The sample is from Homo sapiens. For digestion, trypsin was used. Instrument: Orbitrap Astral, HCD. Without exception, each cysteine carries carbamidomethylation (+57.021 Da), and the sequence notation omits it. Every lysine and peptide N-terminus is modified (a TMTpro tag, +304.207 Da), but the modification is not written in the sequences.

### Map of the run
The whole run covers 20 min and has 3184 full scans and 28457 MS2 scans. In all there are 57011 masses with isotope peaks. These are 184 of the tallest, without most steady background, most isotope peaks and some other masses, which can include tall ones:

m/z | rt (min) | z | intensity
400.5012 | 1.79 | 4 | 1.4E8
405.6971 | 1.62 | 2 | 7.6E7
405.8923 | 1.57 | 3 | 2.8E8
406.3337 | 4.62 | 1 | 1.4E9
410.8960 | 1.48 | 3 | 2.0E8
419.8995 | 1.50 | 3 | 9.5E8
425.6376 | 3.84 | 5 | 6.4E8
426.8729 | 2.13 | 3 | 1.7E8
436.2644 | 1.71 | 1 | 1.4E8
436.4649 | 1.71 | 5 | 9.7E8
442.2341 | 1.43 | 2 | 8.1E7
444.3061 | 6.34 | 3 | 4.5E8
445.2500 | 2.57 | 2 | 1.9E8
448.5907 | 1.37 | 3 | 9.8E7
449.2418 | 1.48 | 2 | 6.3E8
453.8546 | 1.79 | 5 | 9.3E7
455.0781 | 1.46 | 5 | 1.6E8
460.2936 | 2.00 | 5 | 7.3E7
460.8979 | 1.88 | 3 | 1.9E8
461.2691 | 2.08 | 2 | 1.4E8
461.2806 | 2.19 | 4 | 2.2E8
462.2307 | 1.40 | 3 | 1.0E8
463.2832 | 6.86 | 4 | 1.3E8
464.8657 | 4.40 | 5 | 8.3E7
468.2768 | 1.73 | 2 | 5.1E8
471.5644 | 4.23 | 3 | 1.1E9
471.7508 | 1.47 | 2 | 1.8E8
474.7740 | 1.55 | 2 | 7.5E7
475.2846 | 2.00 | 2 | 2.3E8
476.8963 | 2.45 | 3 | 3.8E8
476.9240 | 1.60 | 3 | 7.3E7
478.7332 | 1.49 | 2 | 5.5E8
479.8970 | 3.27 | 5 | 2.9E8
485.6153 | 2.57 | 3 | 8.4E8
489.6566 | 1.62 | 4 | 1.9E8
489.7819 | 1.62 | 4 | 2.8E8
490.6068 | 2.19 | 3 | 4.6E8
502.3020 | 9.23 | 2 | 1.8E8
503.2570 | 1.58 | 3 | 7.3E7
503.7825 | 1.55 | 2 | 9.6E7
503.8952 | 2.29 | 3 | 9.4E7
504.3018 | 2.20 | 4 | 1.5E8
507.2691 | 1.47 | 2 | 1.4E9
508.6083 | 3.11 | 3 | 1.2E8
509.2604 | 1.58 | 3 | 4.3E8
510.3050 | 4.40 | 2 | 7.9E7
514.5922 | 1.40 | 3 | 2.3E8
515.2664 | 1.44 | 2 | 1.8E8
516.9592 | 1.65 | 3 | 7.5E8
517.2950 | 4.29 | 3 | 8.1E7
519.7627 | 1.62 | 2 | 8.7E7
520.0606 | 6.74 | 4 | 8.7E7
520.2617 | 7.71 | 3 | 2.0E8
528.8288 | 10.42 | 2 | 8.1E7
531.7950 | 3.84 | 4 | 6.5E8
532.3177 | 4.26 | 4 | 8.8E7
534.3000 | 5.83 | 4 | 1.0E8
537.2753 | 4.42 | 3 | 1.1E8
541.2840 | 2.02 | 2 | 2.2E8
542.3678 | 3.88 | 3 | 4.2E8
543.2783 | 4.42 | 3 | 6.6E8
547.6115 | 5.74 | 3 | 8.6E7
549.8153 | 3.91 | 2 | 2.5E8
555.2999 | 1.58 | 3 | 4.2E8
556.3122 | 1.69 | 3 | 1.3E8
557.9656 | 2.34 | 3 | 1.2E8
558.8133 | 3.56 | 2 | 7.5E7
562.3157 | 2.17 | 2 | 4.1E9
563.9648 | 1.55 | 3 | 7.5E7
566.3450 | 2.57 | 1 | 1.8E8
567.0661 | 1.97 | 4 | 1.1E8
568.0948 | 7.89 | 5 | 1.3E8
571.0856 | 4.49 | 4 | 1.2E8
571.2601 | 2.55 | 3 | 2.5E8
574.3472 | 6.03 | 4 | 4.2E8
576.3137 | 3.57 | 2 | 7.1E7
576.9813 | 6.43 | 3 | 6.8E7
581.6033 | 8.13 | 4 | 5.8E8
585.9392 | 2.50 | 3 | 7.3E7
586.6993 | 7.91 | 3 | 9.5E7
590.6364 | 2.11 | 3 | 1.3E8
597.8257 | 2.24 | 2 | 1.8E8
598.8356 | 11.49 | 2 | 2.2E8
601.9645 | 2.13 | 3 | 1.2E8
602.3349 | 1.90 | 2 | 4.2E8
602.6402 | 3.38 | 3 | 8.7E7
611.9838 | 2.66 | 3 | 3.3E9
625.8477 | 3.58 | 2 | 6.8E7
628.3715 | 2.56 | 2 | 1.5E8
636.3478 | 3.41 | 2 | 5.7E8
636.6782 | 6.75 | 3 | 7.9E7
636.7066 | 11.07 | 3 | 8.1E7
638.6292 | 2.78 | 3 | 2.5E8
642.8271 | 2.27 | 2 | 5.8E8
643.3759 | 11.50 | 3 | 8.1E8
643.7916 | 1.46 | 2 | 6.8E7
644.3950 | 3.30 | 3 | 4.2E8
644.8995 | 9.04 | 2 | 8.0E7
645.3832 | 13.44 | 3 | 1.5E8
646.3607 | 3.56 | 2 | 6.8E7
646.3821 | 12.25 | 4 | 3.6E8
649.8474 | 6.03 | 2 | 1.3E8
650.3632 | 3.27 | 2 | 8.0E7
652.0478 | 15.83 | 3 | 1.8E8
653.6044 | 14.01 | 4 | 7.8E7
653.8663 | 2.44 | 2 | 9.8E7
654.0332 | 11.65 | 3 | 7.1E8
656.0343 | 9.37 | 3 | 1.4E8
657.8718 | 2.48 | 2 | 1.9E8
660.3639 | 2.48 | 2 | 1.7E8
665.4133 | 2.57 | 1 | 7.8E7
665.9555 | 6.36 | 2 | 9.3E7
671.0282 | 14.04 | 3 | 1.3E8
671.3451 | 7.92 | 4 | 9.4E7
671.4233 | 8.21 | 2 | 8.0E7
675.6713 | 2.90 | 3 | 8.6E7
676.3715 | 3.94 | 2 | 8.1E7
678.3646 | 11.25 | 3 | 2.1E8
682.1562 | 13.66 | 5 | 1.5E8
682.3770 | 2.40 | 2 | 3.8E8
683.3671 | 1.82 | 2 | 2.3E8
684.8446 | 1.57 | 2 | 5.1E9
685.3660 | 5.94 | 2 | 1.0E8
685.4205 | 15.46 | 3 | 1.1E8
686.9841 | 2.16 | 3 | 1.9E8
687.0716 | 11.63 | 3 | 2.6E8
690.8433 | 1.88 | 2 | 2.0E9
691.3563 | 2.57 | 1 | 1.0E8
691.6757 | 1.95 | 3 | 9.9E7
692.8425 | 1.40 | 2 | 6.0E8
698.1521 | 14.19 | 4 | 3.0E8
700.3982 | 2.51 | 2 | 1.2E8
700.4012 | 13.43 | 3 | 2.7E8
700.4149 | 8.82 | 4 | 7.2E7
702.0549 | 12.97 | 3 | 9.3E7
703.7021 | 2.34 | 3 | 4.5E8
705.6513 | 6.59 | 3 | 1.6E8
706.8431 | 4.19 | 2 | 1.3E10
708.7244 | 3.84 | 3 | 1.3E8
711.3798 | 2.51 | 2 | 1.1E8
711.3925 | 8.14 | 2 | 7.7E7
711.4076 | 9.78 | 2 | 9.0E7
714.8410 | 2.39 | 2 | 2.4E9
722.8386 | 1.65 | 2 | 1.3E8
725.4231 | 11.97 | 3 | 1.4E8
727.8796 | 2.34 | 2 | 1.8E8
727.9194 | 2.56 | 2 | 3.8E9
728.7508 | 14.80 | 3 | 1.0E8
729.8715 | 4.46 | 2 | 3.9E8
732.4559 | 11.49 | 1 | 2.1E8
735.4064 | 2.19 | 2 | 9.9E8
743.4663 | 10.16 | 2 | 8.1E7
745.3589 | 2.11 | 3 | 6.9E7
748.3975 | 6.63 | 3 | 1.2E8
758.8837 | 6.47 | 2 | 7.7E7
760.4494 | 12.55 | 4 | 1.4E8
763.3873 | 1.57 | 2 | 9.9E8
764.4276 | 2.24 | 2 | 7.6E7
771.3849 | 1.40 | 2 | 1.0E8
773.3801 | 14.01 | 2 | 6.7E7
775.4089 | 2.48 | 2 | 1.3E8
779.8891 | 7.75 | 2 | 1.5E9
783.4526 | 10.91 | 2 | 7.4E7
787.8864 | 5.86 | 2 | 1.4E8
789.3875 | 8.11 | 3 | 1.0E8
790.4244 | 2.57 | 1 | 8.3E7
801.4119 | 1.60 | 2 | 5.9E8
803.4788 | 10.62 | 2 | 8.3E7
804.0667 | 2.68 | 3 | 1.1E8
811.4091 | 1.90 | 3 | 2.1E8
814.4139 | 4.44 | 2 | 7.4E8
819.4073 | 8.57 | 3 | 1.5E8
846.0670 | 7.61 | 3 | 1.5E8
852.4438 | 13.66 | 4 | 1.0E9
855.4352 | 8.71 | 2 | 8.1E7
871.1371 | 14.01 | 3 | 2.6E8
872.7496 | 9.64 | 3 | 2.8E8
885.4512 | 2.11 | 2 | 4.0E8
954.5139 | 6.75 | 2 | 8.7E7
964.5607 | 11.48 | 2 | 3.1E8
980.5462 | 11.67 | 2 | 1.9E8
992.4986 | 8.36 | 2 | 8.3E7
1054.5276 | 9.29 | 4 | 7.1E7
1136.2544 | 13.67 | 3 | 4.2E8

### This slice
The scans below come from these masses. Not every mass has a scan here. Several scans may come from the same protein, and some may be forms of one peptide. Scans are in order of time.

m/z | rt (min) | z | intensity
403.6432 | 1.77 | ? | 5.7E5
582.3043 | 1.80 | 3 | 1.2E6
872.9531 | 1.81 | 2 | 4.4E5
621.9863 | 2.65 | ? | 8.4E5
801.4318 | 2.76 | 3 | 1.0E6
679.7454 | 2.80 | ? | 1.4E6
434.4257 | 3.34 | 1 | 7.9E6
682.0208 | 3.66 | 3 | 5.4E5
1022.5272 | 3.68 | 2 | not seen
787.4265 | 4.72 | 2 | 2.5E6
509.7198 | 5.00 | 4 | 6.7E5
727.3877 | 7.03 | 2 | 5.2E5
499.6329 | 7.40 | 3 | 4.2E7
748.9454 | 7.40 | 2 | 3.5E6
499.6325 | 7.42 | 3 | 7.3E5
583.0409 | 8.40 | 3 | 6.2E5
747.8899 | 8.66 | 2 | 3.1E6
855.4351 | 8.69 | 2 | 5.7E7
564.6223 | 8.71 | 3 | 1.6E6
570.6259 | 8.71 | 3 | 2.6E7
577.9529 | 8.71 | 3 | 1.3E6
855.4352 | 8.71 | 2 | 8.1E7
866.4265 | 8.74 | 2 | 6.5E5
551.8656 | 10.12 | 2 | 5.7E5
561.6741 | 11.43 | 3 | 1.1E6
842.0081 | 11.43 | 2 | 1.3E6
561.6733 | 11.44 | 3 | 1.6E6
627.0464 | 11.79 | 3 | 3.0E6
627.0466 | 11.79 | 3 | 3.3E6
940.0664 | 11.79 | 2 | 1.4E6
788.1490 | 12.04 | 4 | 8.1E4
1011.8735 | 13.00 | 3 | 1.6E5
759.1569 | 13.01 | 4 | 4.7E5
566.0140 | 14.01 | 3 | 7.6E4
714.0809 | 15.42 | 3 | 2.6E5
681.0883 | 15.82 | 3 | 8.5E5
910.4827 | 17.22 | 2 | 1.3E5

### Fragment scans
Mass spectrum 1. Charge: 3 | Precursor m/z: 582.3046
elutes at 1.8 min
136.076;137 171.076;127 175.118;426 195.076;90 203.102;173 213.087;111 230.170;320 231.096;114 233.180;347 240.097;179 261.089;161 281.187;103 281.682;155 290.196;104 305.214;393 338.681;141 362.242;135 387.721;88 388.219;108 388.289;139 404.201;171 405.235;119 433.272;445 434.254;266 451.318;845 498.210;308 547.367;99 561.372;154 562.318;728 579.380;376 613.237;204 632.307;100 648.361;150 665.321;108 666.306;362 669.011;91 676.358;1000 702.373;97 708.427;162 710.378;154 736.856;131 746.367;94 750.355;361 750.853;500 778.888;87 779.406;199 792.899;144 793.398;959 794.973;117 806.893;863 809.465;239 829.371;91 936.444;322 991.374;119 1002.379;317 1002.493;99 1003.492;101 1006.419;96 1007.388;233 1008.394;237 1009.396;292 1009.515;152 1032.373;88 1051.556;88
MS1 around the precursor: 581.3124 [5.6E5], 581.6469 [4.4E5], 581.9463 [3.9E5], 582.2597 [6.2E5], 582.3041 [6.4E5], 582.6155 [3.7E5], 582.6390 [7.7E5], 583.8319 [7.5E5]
Sequence: QENMETEQK [0.99]
Fragment matches:
m/z 451.318: y1
m/z 579.380: y2
m/z 290.196: y2^2
m/z 708.427: y3
m/z 809.465: y4
m/z 405.235: y4^2
m/z 433.272: b1
m/z 562.318: b2
m/z 676.358: b3
m/z 936.444: b5
m/z 561.372: y2-H2O
m/z 281.682: y2-NH3^2
m/z 1051.556: y6-H2O
m/z 648.361: a3
m/z 305.214: cleaved tag

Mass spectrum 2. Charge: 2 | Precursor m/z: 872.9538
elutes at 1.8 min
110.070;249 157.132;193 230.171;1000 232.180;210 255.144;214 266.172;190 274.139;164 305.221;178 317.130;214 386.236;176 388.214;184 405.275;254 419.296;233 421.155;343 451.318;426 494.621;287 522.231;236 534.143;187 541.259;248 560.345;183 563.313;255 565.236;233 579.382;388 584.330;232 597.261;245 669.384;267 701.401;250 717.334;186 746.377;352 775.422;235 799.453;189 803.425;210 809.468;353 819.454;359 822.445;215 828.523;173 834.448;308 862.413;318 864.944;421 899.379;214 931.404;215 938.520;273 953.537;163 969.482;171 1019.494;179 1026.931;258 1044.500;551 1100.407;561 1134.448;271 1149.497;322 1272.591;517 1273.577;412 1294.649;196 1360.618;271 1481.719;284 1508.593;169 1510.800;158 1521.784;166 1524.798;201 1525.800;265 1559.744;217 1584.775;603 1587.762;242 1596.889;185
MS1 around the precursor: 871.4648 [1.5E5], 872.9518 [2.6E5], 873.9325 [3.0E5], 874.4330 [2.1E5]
Same neutral mass as scan 1, in a different charge state and at about the same time. Recurring here: scan 1's y1, y2 and y4.
Sequence: QENMETEQK [0.90]
Fragment matches:
m/z 451.318: y1
m/z 579.382: y2
m/z 809.468: y4
m/z 938.520: y5
m/z 1294.649: y8-H2O
m/z 1019.494: b6-H2O
m/z 1149.497: b7-NH3
m/z 405.275: a1

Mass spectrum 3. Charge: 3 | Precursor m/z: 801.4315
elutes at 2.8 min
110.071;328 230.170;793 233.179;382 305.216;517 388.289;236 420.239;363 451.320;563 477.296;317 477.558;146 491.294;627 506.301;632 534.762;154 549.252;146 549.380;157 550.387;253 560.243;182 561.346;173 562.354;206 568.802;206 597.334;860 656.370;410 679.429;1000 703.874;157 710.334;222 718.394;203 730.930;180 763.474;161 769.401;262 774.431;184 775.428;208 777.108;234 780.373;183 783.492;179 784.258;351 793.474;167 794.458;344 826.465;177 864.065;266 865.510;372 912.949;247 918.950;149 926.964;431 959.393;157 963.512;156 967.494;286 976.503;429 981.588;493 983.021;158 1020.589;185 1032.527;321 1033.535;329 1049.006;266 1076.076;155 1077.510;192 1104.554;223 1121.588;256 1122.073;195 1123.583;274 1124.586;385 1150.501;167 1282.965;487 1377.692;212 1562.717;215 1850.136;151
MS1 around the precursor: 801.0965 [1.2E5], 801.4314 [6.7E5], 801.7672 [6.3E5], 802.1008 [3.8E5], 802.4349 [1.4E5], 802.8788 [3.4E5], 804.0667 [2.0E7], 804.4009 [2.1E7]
Sequence: DKEPDTQDADEVK [0.99]
Fragment matches:
m/z 451.320: y1
m/z 550.387: y2
m/z 679.429: y3
m/z 794.458: y4
m/z 865.510: y5
m/z 420.239: b1
m/z 981.588: b3
m/z 491.294: b3^2
m/z 597.334: b5^2
m/z 769.401: b8^2
m/z 926.964: b11^2
m/z 976.503: b12^2
m/z 963.512: y6-NH3
m/z 983.021: y12-H2O^2
m/z 967.494: b12-H2O^2
m/z 774.431: KEPD internal
m/z 305.216: cleaved tag

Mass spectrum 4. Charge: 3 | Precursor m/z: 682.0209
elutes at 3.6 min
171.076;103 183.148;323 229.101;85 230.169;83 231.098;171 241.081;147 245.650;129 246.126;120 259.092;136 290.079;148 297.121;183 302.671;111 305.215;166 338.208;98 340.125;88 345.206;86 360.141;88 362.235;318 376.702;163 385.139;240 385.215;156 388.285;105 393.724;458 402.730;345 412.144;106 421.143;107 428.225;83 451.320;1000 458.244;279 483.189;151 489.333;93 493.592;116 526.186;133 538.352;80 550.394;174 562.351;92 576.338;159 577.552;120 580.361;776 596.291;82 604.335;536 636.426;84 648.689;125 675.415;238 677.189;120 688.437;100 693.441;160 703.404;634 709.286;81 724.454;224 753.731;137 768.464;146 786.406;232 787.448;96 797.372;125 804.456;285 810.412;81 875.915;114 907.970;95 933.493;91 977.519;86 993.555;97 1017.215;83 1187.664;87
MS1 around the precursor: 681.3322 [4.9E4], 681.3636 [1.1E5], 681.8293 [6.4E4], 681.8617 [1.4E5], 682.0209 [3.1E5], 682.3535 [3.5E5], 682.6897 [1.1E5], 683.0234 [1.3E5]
Sequence: GQNVTEEECLEK [0.99]
Fragment matches:
m/z 451.320: y1
m/z 580.361: y2
m/z 693.441: y3
m/z 362.235: b1
m/z 604.335: b3
m/z 703.404: b4
m/z 804.456: b5
m/z 933.493: b6
m/z 562.351: y2-H2O
m/z 576.338: a3
m/z 360.141: TEE internal
m/z 305.215: cleaved tag

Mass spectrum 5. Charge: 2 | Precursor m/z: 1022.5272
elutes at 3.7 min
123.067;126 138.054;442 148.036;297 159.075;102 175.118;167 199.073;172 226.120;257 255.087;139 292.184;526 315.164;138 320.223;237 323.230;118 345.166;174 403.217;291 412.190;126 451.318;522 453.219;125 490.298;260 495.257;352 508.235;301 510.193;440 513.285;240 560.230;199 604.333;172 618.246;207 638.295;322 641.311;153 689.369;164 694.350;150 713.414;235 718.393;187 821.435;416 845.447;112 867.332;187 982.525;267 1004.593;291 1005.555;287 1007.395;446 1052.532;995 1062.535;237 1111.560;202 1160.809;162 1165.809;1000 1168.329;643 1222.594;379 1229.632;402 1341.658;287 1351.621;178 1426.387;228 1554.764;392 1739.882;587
Sequence: GQNVTEEECLEK [0.99]
Fragment matches:
m/z 451.318: y1
m/z 982.525: y5
m/z 1111.560: y6
m/z 1341.658: y8
m/z 1554.764: y10
m/z 490.298: b2
m/z 604.333: b3
m/z 1062.535: b7
m/z 1351.621: b9
m/z 1222.594: y7-H2O

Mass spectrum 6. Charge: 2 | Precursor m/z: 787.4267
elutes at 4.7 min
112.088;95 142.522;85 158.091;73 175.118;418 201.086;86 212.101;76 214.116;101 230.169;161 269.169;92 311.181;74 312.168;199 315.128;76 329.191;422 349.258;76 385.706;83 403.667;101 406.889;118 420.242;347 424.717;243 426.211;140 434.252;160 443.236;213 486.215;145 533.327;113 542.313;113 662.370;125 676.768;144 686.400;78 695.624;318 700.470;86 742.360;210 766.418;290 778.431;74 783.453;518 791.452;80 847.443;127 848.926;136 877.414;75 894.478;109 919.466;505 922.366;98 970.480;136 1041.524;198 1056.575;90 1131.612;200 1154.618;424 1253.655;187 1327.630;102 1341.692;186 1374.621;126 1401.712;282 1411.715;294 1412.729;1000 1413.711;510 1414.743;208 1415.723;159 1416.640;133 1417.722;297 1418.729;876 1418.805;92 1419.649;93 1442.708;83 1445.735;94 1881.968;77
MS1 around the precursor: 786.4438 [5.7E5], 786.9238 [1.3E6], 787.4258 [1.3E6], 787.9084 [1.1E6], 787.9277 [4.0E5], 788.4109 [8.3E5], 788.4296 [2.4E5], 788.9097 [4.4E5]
Sequence: DIEEGAIVNPGR [0.99]
Fragment matches:
m/z 175.118: y1
m/z 329.191: y3
m/z 443.236: y4
m/z 542.313: y5
m/z 783.453: y8
m/z 1041.524: y10
m/z 1154.618: y11
m/z 420.242: b1
m/z 533.327: b2
m/z 662.370: b3
m/z 919.466: b6
m/z 1131.612: b8
m/z 158.091: y1-NH3
m/z 311.181: y3-H2O
m/z 312.168: y3-NH3
m/z 426.211: y4-NH3
m/z 766.418: y8-NH3
m/z 894.478: y9-H2O
m/z 778.431: precursor-H2O^2
m/z 112.088: immonium R-NH3

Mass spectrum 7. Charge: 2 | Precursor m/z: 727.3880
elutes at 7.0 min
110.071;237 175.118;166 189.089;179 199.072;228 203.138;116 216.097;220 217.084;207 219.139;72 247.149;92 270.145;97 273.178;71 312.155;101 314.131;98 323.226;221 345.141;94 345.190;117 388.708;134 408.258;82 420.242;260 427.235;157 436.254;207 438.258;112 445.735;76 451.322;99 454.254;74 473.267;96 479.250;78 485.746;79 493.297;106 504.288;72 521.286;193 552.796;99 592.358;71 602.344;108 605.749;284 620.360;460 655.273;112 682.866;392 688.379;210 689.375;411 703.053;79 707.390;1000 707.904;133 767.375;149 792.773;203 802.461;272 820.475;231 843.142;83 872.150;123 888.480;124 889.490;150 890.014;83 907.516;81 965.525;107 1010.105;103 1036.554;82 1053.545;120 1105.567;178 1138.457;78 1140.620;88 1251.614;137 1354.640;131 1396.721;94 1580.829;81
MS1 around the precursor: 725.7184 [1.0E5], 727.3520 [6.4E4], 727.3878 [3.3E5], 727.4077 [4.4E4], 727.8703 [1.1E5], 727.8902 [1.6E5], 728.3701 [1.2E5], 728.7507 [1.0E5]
Sequence: DTVSISESQLA [0.99]
Fragment matches:
m/z 203.138: y2
m/z 420.242: b1
m/z 521.286: b2
m/z 620.360: b3
m/z 707.390: b4
m/z 820.475: b5
m/z 907.516: b6
m/z 1036.554: b7
m/z 602.344: b3-H2O
m/z 689.375: b4-H2O
m/z 802.461: b5-H2O
m/z 889.490: b6-H2O
m/z 1105.567: b8-H2O
m/z 493.297: a2
m/z 592.358: a3
m/z 345.141: ESQ internal

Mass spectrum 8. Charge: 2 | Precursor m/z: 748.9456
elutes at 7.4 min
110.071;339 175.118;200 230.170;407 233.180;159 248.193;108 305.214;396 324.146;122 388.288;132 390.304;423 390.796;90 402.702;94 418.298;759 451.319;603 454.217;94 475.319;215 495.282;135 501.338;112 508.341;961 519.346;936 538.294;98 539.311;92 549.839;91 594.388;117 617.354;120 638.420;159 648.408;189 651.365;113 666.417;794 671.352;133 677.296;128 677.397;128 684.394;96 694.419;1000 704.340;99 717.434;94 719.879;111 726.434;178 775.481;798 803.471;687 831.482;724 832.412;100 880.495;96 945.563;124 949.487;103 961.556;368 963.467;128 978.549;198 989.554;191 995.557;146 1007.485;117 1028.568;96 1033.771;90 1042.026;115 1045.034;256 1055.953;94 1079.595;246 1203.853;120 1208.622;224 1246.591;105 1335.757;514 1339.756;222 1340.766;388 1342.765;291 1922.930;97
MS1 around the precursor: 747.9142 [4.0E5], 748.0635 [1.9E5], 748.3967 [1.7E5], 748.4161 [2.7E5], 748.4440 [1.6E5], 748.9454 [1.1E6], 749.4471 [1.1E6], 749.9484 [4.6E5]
Sequence: ITFHWGK [0.99]
Fragment matches:
m/z 451.319: y1
m/z 508.341: y2
m/z 694.419: y3
m/z 831.482: y4
m/z 978.549: y5
m/z 1079.595: y6
m/z 418.298: b1
m/z 519.346: b2
m/z 666.417: b3
m/z 803.471: b4
m/z 989.554: b5
m/z 495.282: b5^2
m/z 677.397: y3-NH3
m/z 501.338: b2-H2O
m/z 648.408: b3-H2O
m/z 1028.568: b6-H2O
m/z 390.304: a1
m/z 638.420: a3
m/z 775.481: a4
m/z 961.556: a5
m/z 324.146: HW internal
m/z 110.071: immonium H
m/z 305.214: cleaved tag

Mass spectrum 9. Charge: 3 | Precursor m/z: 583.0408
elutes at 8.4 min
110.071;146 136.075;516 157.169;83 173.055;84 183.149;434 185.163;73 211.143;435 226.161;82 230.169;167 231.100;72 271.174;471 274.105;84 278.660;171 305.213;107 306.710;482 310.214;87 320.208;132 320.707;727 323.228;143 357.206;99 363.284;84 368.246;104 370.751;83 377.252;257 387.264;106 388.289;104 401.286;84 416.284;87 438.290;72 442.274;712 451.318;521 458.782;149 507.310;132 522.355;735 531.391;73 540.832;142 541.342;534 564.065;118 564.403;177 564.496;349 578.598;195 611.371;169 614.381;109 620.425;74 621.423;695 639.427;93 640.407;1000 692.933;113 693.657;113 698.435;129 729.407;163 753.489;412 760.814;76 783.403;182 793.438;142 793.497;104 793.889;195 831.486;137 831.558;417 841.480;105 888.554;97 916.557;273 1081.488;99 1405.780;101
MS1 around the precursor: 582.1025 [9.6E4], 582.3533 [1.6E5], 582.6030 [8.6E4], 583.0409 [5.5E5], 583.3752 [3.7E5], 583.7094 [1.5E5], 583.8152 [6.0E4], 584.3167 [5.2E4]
Sequence: HVVLYPLVAK [0.99]
Fragment matches:
m/z 451.318: y1
m/z 226.161: y1^2
m/z 522.355: y2
m/z 621.423: y3
m/z 831.558: y5
m/z 416.284: y5^2
m/z 442.274: b1
m/z 541.342: b2
m/z 271.174: b2^2
m/z 640.407: b3
m/z 320.707: b3^2
m/z 753.489: b4
m/z 377.252: b4^2
m/z 916.557: b5
m/z 458.782: b5^2
m/z 507.310: b6^2
m/z 368.246: b4-H2O^2
m/z 888.554: a5
m/z 183.149: PL-CO internal
m/z 211.143: PL internal
m/z 310.214: PLV internal
m/z 110.071: immonium H
m/z 136.075: immonium Y
m/z 305.213: cleaved tag

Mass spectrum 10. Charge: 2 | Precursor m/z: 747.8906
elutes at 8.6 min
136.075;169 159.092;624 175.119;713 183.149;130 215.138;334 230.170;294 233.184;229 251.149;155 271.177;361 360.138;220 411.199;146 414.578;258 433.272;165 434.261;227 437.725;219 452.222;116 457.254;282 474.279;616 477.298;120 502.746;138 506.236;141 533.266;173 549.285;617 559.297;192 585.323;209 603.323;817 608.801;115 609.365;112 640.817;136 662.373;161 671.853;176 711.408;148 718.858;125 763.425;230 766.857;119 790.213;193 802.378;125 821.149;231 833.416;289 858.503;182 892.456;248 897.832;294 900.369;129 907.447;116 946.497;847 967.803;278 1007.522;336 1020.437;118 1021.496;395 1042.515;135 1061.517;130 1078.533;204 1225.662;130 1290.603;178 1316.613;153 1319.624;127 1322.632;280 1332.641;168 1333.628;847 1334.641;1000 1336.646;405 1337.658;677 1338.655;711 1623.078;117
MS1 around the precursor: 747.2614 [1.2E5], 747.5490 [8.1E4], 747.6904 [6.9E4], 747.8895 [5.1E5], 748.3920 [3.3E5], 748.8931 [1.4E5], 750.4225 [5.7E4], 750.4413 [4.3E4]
Sequence: EDLTEEWLR [0.99]
Fragment matches:
m/z 175.119: y1
m/z 474.279: y3
m/z 603.323: y4
m/z 833.416: y6
m/z 946.497: y7
m/z 1061.517: y8
m/z 434.261: b1
m/z 549.285: b2
m/z 662.373: b3
m/z 763.425: b4
m/z 892.456: b5
m/z 1021.496: b6
m/z 271.177: y2-NH3
m/z 457.254: y3-NH3
m/z 585.323: y4-H2O
m/z 360.138: TEE internal
m/z 159.092: immonium W

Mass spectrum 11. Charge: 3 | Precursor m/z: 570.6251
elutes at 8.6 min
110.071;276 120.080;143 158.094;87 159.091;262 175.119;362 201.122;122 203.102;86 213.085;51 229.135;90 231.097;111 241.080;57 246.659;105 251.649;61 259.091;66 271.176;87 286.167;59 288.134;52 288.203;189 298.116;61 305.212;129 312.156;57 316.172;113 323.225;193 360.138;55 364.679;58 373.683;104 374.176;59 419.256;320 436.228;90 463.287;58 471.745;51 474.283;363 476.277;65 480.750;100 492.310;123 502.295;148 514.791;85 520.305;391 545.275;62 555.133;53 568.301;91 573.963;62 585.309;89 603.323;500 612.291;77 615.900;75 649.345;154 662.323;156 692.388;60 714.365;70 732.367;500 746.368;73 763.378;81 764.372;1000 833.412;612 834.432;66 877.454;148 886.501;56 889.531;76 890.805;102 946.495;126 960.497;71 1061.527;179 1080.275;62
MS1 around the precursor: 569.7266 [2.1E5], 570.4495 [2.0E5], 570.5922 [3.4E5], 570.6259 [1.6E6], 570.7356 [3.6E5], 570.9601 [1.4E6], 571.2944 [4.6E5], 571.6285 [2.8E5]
Compared with scan 10, this peptide measures about 215.09 Da heavier. The peaks in common include scan 10's y1, y3, y4, y6, y7 and y8. Shifted by that mass: scan 10's b1 to 649.345 (b3 here), b2 to 764.372 (b4 here), b3 to 877.454 (b5 here).
Sequence: NTEDLTEEWLR [0.99]
Fragment matches:
m/z 175.119: y1
m/z 288.203: y2
m/z 474.283: y3
m/z 603.323: y4
m/z 732.367: y5
m/z 833.412: y6
m/z 946.495: y7
m/z 1061.527: y8
m/z 419.256: b1
m/z 520.305: b2
m/z 649.345: b3
m/z 764.372: b4
m/z 877.454: b5
m/z 158.094: y1-NH3
m/z 271.176: y2-NH3
m/z 585.309: y4-H2O
m/z 502.295: b2-H2O
m/z 746.368: b4-H2O
m/z 960.497: b6-H2O
m/z 492.310: a2
m/z 203.102: TE-CO internal
m/z 213.085: TE-H2O internal
m/z 231.097: TE internal
m/z 241.080: EE-H2O internal
m/z 259.091: EE internal
m/z 360.138: TEE internal
m/z 159.091: immonium W
m/z 305.212: cleaved tag

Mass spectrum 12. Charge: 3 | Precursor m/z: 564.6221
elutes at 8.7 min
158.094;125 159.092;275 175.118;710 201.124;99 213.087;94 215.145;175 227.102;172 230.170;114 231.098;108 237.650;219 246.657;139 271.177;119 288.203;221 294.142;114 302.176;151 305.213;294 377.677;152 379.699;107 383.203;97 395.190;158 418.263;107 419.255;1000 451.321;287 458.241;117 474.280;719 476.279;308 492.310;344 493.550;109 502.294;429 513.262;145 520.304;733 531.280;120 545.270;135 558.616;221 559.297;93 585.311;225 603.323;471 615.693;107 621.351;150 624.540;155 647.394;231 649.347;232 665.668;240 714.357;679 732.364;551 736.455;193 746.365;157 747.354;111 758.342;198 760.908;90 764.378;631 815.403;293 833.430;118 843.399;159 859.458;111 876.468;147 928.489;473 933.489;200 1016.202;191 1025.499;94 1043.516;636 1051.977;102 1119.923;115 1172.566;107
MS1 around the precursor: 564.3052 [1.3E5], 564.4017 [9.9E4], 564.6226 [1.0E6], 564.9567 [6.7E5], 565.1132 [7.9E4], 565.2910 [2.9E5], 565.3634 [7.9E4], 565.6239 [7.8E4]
Sequence: unassigned

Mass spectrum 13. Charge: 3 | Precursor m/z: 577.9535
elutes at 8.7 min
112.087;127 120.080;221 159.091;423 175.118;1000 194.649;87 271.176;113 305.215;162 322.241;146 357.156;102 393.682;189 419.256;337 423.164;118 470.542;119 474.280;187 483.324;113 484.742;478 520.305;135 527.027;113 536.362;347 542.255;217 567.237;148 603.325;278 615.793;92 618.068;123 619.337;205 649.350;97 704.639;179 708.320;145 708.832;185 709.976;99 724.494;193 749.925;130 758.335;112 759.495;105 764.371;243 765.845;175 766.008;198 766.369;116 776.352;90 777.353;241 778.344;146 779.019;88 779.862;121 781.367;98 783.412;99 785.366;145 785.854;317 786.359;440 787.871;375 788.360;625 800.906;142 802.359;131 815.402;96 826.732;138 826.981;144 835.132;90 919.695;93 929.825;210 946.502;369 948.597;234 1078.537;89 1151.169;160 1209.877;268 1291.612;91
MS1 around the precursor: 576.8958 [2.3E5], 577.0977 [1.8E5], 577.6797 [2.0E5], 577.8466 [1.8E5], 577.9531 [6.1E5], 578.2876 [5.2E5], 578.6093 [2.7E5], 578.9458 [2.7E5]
Compared with scan 11, the neutral mass is about 21.99 Da heavier. Shared peaks include that scan's b1, b2, b3, y1, y3, y4 and y7. Shifted by that mass: scan 11's b4 to 786.359.
Sequence: NTEDLTEEWLR and a sodium ion in place of a proton (+21.982 Da), position not fixed by the fragments [0.90]
Fragment matches:
m/z 175.118: y1
m/z 474.280: y3
m/z 603.325: y4
m/z 946.502: y7
m/z 542.255: y8^2
m/z 419.256: b1
m/z 520.305: b2
m/z 649.350: b3
m/z 786.359: b4
m/z 271.176: y2-NH3
m/z 815.402: y6-H2O
m/z 112.087: immonium R-NH3
m/z 159.091: immonium W
m/z 305.215: cleaved tag

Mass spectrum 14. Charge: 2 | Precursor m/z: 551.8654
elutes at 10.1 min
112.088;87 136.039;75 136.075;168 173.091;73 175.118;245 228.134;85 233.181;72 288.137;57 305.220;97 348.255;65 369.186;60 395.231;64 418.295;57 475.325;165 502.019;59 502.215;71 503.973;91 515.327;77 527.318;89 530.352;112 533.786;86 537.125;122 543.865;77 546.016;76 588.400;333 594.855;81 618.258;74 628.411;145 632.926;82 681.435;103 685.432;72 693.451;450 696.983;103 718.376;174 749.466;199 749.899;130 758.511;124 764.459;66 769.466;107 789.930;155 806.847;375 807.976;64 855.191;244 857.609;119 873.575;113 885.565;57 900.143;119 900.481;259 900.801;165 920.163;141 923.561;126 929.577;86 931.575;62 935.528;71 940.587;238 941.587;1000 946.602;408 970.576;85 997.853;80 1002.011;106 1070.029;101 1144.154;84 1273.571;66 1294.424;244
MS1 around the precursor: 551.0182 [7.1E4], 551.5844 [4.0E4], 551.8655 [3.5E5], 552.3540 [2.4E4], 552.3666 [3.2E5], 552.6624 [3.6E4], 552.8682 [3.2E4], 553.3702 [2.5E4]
Sequence: LGILGLGR [0.65]; else LLGGLAVR [0.05]
More than one sequence is compatible with the scan.
Fragment matches under the best match:
m/z 175.118: y1
m/z 515.327: y5
m/z 628.411: y6
m/z 685.432: y7
m/z 418.295: b1
m/z 588.400: b3
m/z 758.511: b5
m/z 112.088: immonium R-NH3

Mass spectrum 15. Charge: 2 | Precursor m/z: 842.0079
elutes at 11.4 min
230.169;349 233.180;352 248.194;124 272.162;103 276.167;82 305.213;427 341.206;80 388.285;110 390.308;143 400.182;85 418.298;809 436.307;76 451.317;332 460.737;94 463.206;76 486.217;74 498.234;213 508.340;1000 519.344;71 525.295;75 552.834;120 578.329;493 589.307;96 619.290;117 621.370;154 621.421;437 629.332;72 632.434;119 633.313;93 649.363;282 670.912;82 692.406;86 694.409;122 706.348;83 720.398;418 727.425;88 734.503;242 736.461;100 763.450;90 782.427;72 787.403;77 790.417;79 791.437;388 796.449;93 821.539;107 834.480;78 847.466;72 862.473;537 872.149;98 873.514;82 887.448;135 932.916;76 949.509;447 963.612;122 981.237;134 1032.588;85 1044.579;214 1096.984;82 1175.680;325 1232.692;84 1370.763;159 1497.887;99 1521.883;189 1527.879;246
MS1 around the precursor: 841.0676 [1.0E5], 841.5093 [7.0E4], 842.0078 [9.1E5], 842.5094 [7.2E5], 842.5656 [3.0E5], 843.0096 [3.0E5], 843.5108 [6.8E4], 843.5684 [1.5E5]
Sequence: LCAAAASILGK [0.99]
Fragment matches:
m/z 451.317: y1
m/z 508.340: y2
m/z 621.421: y3
m/z 734.503: y4
m/z 821.539: y5
m/z 963.612: y7
m/z 418.298: b1
m/z 578.329: b2
m/z 649.363: b3
m/z 720.398: b4
m/z 791.437: b5
m/z 862.473: b6
m/z 949.509: b7
m/z 1175.680: b9
m/z 1232.692: b10
m/z 1044.579: b8-H2O
m/z 621.370: a3
m/z 692.406: a4
m/z 834.480: a6
m/z 305.213: cleaved tag

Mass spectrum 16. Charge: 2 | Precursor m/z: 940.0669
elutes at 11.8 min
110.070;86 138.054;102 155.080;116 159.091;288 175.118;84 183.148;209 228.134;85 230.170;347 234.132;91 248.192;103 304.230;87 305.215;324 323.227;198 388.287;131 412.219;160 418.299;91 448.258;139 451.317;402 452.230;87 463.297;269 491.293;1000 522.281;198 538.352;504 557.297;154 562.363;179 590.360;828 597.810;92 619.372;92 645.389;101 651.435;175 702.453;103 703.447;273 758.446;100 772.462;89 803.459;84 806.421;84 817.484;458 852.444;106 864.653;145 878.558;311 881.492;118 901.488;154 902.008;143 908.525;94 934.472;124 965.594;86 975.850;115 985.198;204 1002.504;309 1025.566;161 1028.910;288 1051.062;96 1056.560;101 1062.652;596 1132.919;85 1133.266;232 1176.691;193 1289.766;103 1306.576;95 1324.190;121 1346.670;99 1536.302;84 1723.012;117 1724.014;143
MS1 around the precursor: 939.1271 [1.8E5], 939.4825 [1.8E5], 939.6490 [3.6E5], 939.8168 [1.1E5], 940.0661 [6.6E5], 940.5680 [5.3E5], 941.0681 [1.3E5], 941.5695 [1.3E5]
Sequence: WVINPSGGLISK [0.99]
Fragment matches:
m/z 451.317: y1
m/z 538.352: y2
m/z 651.435: y3
m/z 878.558: y6
m/z 965.594: y7
m/z 1062.652: y8
m/z 1176.691: y9
m/z 1289.766: y10
m/z 645.389: y10^2
m/z 491.293: b1
m/z 590.360: b2
m/z 703.447: b3
m/z 817.484: b4
m/z 463.297: a1
m/z 562.363: a2
m/z 228.134: IN internal
m/z 412.219: INPS internal
m/z 159.091: immonium W
m/z 305.215: cleaved tag

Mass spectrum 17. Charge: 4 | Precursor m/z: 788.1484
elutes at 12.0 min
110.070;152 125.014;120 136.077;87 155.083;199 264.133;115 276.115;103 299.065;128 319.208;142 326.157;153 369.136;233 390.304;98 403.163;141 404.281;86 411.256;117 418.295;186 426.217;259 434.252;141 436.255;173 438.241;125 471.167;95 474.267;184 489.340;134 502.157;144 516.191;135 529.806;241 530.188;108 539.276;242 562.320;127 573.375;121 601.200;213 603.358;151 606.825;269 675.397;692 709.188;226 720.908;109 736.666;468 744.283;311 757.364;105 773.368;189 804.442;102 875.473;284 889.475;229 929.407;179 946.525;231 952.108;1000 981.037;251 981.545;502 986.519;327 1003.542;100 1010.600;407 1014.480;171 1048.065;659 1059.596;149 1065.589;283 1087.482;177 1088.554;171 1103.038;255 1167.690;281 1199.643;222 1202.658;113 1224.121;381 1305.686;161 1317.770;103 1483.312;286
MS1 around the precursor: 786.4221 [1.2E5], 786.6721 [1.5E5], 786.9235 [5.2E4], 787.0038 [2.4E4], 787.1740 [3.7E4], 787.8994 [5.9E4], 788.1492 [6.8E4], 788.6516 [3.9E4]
Sequence: LAGEEAALGAELCEETPVNDNSSIVVR with an M+2 precursor [0.90]
Fragment matches:
m/z 573.375: y5
m/z 889.475: y8
m/z 1199.643: y11
m/z 418.295: b1
m/z 489.340: b2
m/z 675.397: b4
m/z 804.442: b5
m/z 875.473: b6
m/z 946.525: b7
m/z 1059.596: b8
m/z 390.304: a1

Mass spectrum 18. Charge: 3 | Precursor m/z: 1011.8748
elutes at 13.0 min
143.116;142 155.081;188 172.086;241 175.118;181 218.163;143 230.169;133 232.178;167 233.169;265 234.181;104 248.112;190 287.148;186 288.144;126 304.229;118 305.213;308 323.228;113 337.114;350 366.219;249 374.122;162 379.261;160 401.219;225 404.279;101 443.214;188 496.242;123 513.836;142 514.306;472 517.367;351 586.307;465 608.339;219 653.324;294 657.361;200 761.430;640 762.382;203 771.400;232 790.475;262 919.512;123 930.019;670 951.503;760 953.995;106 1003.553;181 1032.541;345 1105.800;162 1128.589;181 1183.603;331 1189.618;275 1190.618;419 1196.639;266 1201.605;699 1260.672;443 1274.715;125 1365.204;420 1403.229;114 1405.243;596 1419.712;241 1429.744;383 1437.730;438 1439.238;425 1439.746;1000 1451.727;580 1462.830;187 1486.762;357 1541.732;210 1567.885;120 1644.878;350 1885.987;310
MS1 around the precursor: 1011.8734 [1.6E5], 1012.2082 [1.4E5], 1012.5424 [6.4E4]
Sequence: VLDEELEGISPDELKDELPER [0.99]
Fragment matches:
m/z 175.118: y1
m/z 1644.878: y11
m/z 951.503: y14^2
m/z 1201.605: y18^2
m/z 404.279: b1
m/z 517.367: b2
m/z 761.430: b4
m/z 1003.553: b6
m/z 1189.618: b8
m/z 1486.762: b11
m/z 1260.672: b17^2
m/z 1128.589: y17-NH3^2
m/z 305.213: cleaved tag

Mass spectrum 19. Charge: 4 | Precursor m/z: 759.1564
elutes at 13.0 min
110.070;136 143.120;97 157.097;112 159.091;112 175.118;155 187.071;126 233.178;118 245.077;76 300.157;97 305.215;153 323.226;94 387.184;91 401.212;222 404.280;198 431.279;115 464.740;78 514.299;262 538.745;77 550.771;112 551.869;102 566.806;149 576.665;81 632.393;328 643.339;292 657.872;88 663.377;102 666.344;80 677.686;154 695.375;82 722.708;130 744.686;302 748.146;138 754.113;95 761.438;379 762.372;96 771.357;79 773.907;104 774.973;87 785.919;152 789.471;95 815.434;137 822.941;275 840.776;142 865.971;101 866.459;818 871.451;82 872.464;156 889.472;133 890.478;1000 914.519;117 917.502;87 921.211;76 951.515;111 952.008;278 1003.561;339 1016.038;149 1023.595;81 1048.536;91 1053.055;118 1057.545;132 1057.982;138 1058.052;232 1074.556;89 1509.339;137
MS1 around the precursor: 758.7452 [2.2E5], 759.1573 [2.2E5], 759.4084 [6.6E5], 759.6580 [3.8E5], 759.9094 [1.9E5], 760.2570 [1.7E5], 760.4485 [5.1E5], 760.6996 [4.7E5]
Same neutral mass as scan 18, in a different charge state and at about the same time. Shared peaks include scan 18's b1, b4, b6, y1 and y14^2.
Sequence: VLDEELEGISPDELKDELPER [0.99]
Fragment matches:
m/z 175.118: y1
m/z 401.212: y3
m/z 514.299: y4
m/z 643.339: y5
m/z 822.941: y11^2
m/z 866.459: y12^2
m/z 951.515: y14^2
m/z 1016.038: y15^2
m/z 677.686: y15^3
m/z 404.280: b1
m/z 632.393: b3
m/z 761.438: b4
m/z 890.478: b5
m/z 1003.561: b6
m/z 872.464: b5-H2O
m/z 187.071: EG internal
m/z 245.077: DE internal
m/z 300.157: LEG internal
m/z 387.184: EGIS internal
m/z 305.215: cleaved tag

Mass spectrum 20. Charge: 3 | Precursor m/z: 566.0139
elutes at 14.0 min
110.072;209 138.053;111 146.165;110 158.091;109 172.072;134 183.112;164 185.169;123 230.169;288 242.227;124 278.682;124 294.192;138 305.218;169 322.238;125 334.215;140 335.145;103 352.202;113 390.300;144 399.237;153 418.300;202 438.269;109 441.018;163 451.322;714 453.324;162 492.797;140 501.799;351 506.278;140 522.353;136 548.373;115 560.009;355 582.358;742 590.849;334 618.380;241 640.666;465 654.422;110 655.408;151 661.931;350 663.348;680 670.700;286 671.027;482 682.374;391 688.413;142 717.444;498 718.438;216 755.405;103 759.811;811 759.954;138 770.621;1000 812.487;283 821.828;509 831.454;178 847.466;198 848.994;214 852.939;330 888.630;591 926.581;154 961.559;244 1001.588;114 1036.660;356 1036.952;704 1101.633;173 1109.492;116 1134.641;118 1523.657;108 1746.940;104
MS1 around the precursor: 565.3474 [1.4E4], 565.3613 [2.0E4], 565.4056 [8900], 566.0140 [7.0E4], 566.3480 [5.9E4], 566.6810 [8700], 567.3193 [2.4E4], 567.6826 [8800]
Sequence: IAEVLNGLMK [0.98]
Fragment matches:
m/z 451.322: y1
m/z 582.358: y2
m/z 418.300: b1
m/z 618.380: b3
m/z 717.444: b4
m/z 1001.588: b7
m/z 926.581: b6-H2O
m/z 390.300: a1
m/z 560.009: precursor-H2O^3

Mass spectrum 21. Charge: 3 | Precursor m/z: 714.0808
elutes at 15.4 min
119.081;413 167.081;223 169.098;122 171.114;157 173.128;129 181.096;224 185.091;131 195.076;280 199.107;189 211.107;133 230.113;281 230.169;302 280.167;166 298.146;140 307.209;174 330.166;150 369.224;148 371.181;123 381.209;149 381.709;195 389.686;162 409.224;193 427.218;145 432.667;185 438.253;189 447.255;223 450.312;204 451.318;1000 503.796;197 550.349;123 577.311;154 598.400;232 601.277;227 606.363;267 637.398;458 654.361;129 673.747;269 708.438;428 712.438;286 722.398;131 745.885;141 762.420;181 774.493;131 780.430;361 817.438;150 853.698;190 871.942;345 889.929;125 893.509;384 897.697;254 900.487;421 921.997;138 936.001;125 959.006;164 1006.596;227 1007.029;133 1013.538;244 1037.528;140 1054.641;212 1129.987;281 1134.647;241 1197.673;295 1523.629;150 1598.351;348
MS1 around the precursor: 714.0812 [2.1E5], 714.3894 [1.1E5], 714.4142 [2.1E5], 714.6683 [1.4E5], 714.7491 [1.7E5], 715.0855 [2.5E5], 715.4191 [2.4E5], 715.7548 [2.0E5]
Sequence: MGISSLLPSLEAWK [0.99]
Fragment matches:
m/z 451.318: y1
m/z 637.398: y2
m/z 708.438: y3
m/z 1134.647: y7
m/z 606.363: b3
m/z 780.430: b5
m/z 893.509: b6
m/z 1006.596: b7
m/z 762.420: b5-H2O
m/z 330.166: SLE internal
m/z 427.218: PSLE internal

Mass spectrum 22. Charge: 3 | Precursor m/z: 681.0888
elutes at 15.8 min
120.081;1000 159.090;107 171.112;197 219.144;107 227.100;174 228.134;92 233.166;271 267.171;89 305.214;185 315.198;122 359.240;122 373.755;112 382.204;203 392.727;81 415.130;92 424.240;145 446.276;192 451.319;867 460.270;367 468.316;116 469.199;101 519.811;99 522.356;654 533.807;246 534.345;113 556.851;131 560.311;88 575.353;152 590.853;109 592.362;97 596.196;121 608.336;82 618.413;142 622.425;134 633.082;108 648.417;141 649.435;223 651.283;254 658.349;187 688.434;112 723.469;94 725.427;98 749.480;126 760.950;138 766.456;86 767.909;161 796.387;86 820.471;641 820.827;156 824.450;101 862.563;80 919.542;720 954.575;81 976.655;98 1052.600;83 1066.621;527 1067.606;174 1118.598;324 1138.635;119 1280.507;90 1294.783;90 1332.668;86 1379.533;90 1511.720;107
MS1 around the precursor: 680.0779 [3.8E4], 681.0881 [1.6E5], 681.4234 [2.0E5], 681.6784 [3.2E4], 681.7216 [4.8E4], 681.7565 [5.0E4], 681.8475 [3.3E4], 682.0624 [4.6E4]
Sequence: LSSLDVFIIGAVAK [0.99]
Fragment matches:
m/z 451.319: y1
m/z 522.356: y2
m/z 749.480: y5
m/z 862.563: y6
m/z 592.362: b3
m/z 820.471: b5
m/z 919.542: b6
m/z 1066.621: b7
m/z 228.134: GAV internal
m/z 120.081: immonium F
m/z 305.214: cleaved tag

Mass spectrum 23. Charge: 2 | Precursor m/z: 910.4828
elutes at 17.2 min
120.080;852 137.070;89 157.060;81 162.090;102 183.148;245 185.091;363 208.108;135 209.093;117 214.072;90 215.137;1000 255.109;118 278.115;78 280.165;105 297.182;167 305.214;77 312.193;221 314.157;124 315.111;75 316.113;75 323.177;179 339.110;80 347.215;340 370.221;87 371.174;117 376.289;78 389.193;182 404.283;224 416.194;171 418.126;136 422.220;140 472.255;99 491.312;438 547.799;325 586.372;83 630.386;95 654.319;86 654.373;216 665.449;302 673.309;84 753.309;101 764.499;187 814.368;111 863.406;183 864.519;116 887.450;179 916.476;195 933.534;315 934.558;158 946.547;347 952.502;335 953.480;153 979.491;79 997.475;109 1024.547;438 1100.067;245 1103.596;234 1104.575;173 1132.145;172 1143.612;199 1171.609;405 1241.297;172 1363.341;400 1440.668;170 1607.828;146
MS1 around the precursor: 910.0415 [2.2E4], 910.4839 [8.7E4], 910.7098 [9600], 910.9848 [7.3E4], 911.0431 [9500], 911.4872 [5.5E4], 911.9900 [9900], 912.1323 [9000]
Sequence: VSYPLCFIFSSPV [0.99]
Fragment matches:
m/z 215.137: y2
m/z 404.283: b1
m/z 491.312: b2
m/z 654.373: b3
m/z 864.519: b5
m/z 1024.547: b6
m/z 1171.609: b7
m/z 376.289: a1
m/z 1143.612: a7
m/z 371.174: PLC internal
m/z 120.080: immonium F
m/z 305.214: cleaved tag

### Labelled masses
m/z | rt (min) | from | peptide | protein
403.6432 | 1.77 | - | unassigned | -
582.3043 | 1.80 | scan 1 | QENMETEQK | KIF5A
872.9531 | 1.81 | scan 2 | QENMETEQK | KIF5A
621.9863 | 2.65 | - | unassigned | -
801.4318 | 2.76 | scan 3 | DKEPDTQDADEVK | KIF5A
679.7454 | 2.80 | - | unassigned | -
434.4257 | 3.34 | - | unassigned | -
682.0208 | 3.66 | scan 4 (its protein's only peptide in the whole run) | GQNVTEEECLEK | GLTP (rests on one peptide)
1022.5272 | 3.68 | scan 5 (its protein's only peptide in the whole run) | GQNVTEEECLEK | GLTP (rests on one peptide)
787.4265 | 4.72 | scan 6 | DIEEGAIVNPGR | PTPRZ1
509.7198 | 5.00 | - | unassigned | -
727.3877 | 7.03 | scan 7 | DTVSISESQLA | PTPRZ1
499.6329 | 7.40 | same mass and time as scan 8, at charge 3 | ITFHWGK | PTPRZ1
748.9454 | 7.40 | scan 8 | ITFHWGK | PTPRZ1
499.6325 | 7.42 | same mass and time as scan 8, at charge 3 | ITFHWGK | PTPRZ1
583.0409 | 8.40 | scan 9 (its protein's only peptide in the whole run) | HVVLYPLVAK | AIP (rests on one peptide)
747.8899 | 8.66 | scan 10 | EDLTEEWLR | GMFB
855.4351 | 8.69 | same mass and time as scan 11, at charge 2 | NTEDLTEEWLR | GMFB
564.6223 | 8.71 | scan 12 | unassigned | -
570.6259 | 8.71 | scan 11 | NTEDLTEEWLR | GMFB
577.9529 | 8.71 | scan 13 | NTEDLTEEWLR with a sodium ion in place of a proton (+21.982 Da); the site is not settled | GMFB
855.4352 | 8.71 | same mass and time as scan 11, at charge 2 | NTEDLTEEWLR | GMFB
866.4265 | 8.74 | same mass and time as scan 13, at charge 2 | NTEDLTEEWLR, carrying a sodium ion in place of a proton (+21.982 Da) at an undetermined site | GMFB
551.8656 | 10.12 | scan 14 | LGILGLGR (uncertain) | PHGDH (or a close relative), if the peptide is right
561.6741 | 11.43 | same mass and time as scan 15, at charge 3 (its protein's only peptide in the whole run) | LCAAAASILGK | DDT (or a close relative) (rests on one peptide)
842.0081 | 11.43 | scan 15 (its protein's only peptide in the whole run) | LCAAAASILGK | DDT (or a close relative) (rests on one peptide)
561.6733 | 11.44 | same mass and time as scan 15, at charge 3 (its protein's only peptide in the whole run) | LCAAAASILGK | DDT (or a close relative) (rests on one peptide)
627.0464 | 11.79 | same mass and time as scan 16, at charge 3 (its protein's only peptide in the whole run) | WVINPSGGLISK | SCP2 (rests on one peptide)
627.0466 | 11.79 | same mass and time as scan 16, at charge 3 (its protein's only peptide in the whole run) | WVINPSGGLISK | SCP2 (rests on one peptide)
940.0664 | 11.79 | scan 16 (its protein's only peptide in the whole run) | WVINPSGGLISK | SCP2 (rests on one peptide)
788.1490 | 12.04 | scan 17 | LAGEEAALGAELCEETPVNDNSSIVVR with an M+2 precursor | KIF5A
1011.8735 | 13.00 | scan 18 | VLDEELEGISPDELKDELPER | GMFB
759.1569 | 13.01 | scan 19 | VLDEELEGISPDELKDELPER | GMFB
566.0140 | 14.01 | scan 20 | IAEVLNGLMK | KIF5A
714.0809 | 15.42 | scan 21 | MGISSLLPSLEAWK | PHGDH
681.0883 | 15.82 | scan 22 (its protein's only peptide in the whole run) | LSSLDVFIIGAVAK | SLC25A17 (rests on one peptide)
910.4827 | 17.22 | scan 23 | VSYPLCFIFSSPV | GMFB (or a close relative)

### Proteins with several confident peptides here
- Scans 1, 2, 3, 17 and 20: 4 peptides of Kinesin heavy chain isoform 5A (KIF5A, Q12840). These scans cover residues 215-223, 382-408, 547-556 and 684-696 of its 1032 residues.
- Scans 6, 7 and 8: 3 peptides of Receptor-type tyrosine-protein phosphatase zeta (PTPRZ1, P23471). These scans cover residues 126-132, 251-261 and 436-447 of its 2315 residues.
- Scans 10, 11, 13, 18, 19 and 23: 4 peptides of Glia maturation factor beta (GMFB, P60983). These scans cover residues 44-64, 82-94 and 125-135 of its 142 residues. 1 of the peptides could also come from a close relative.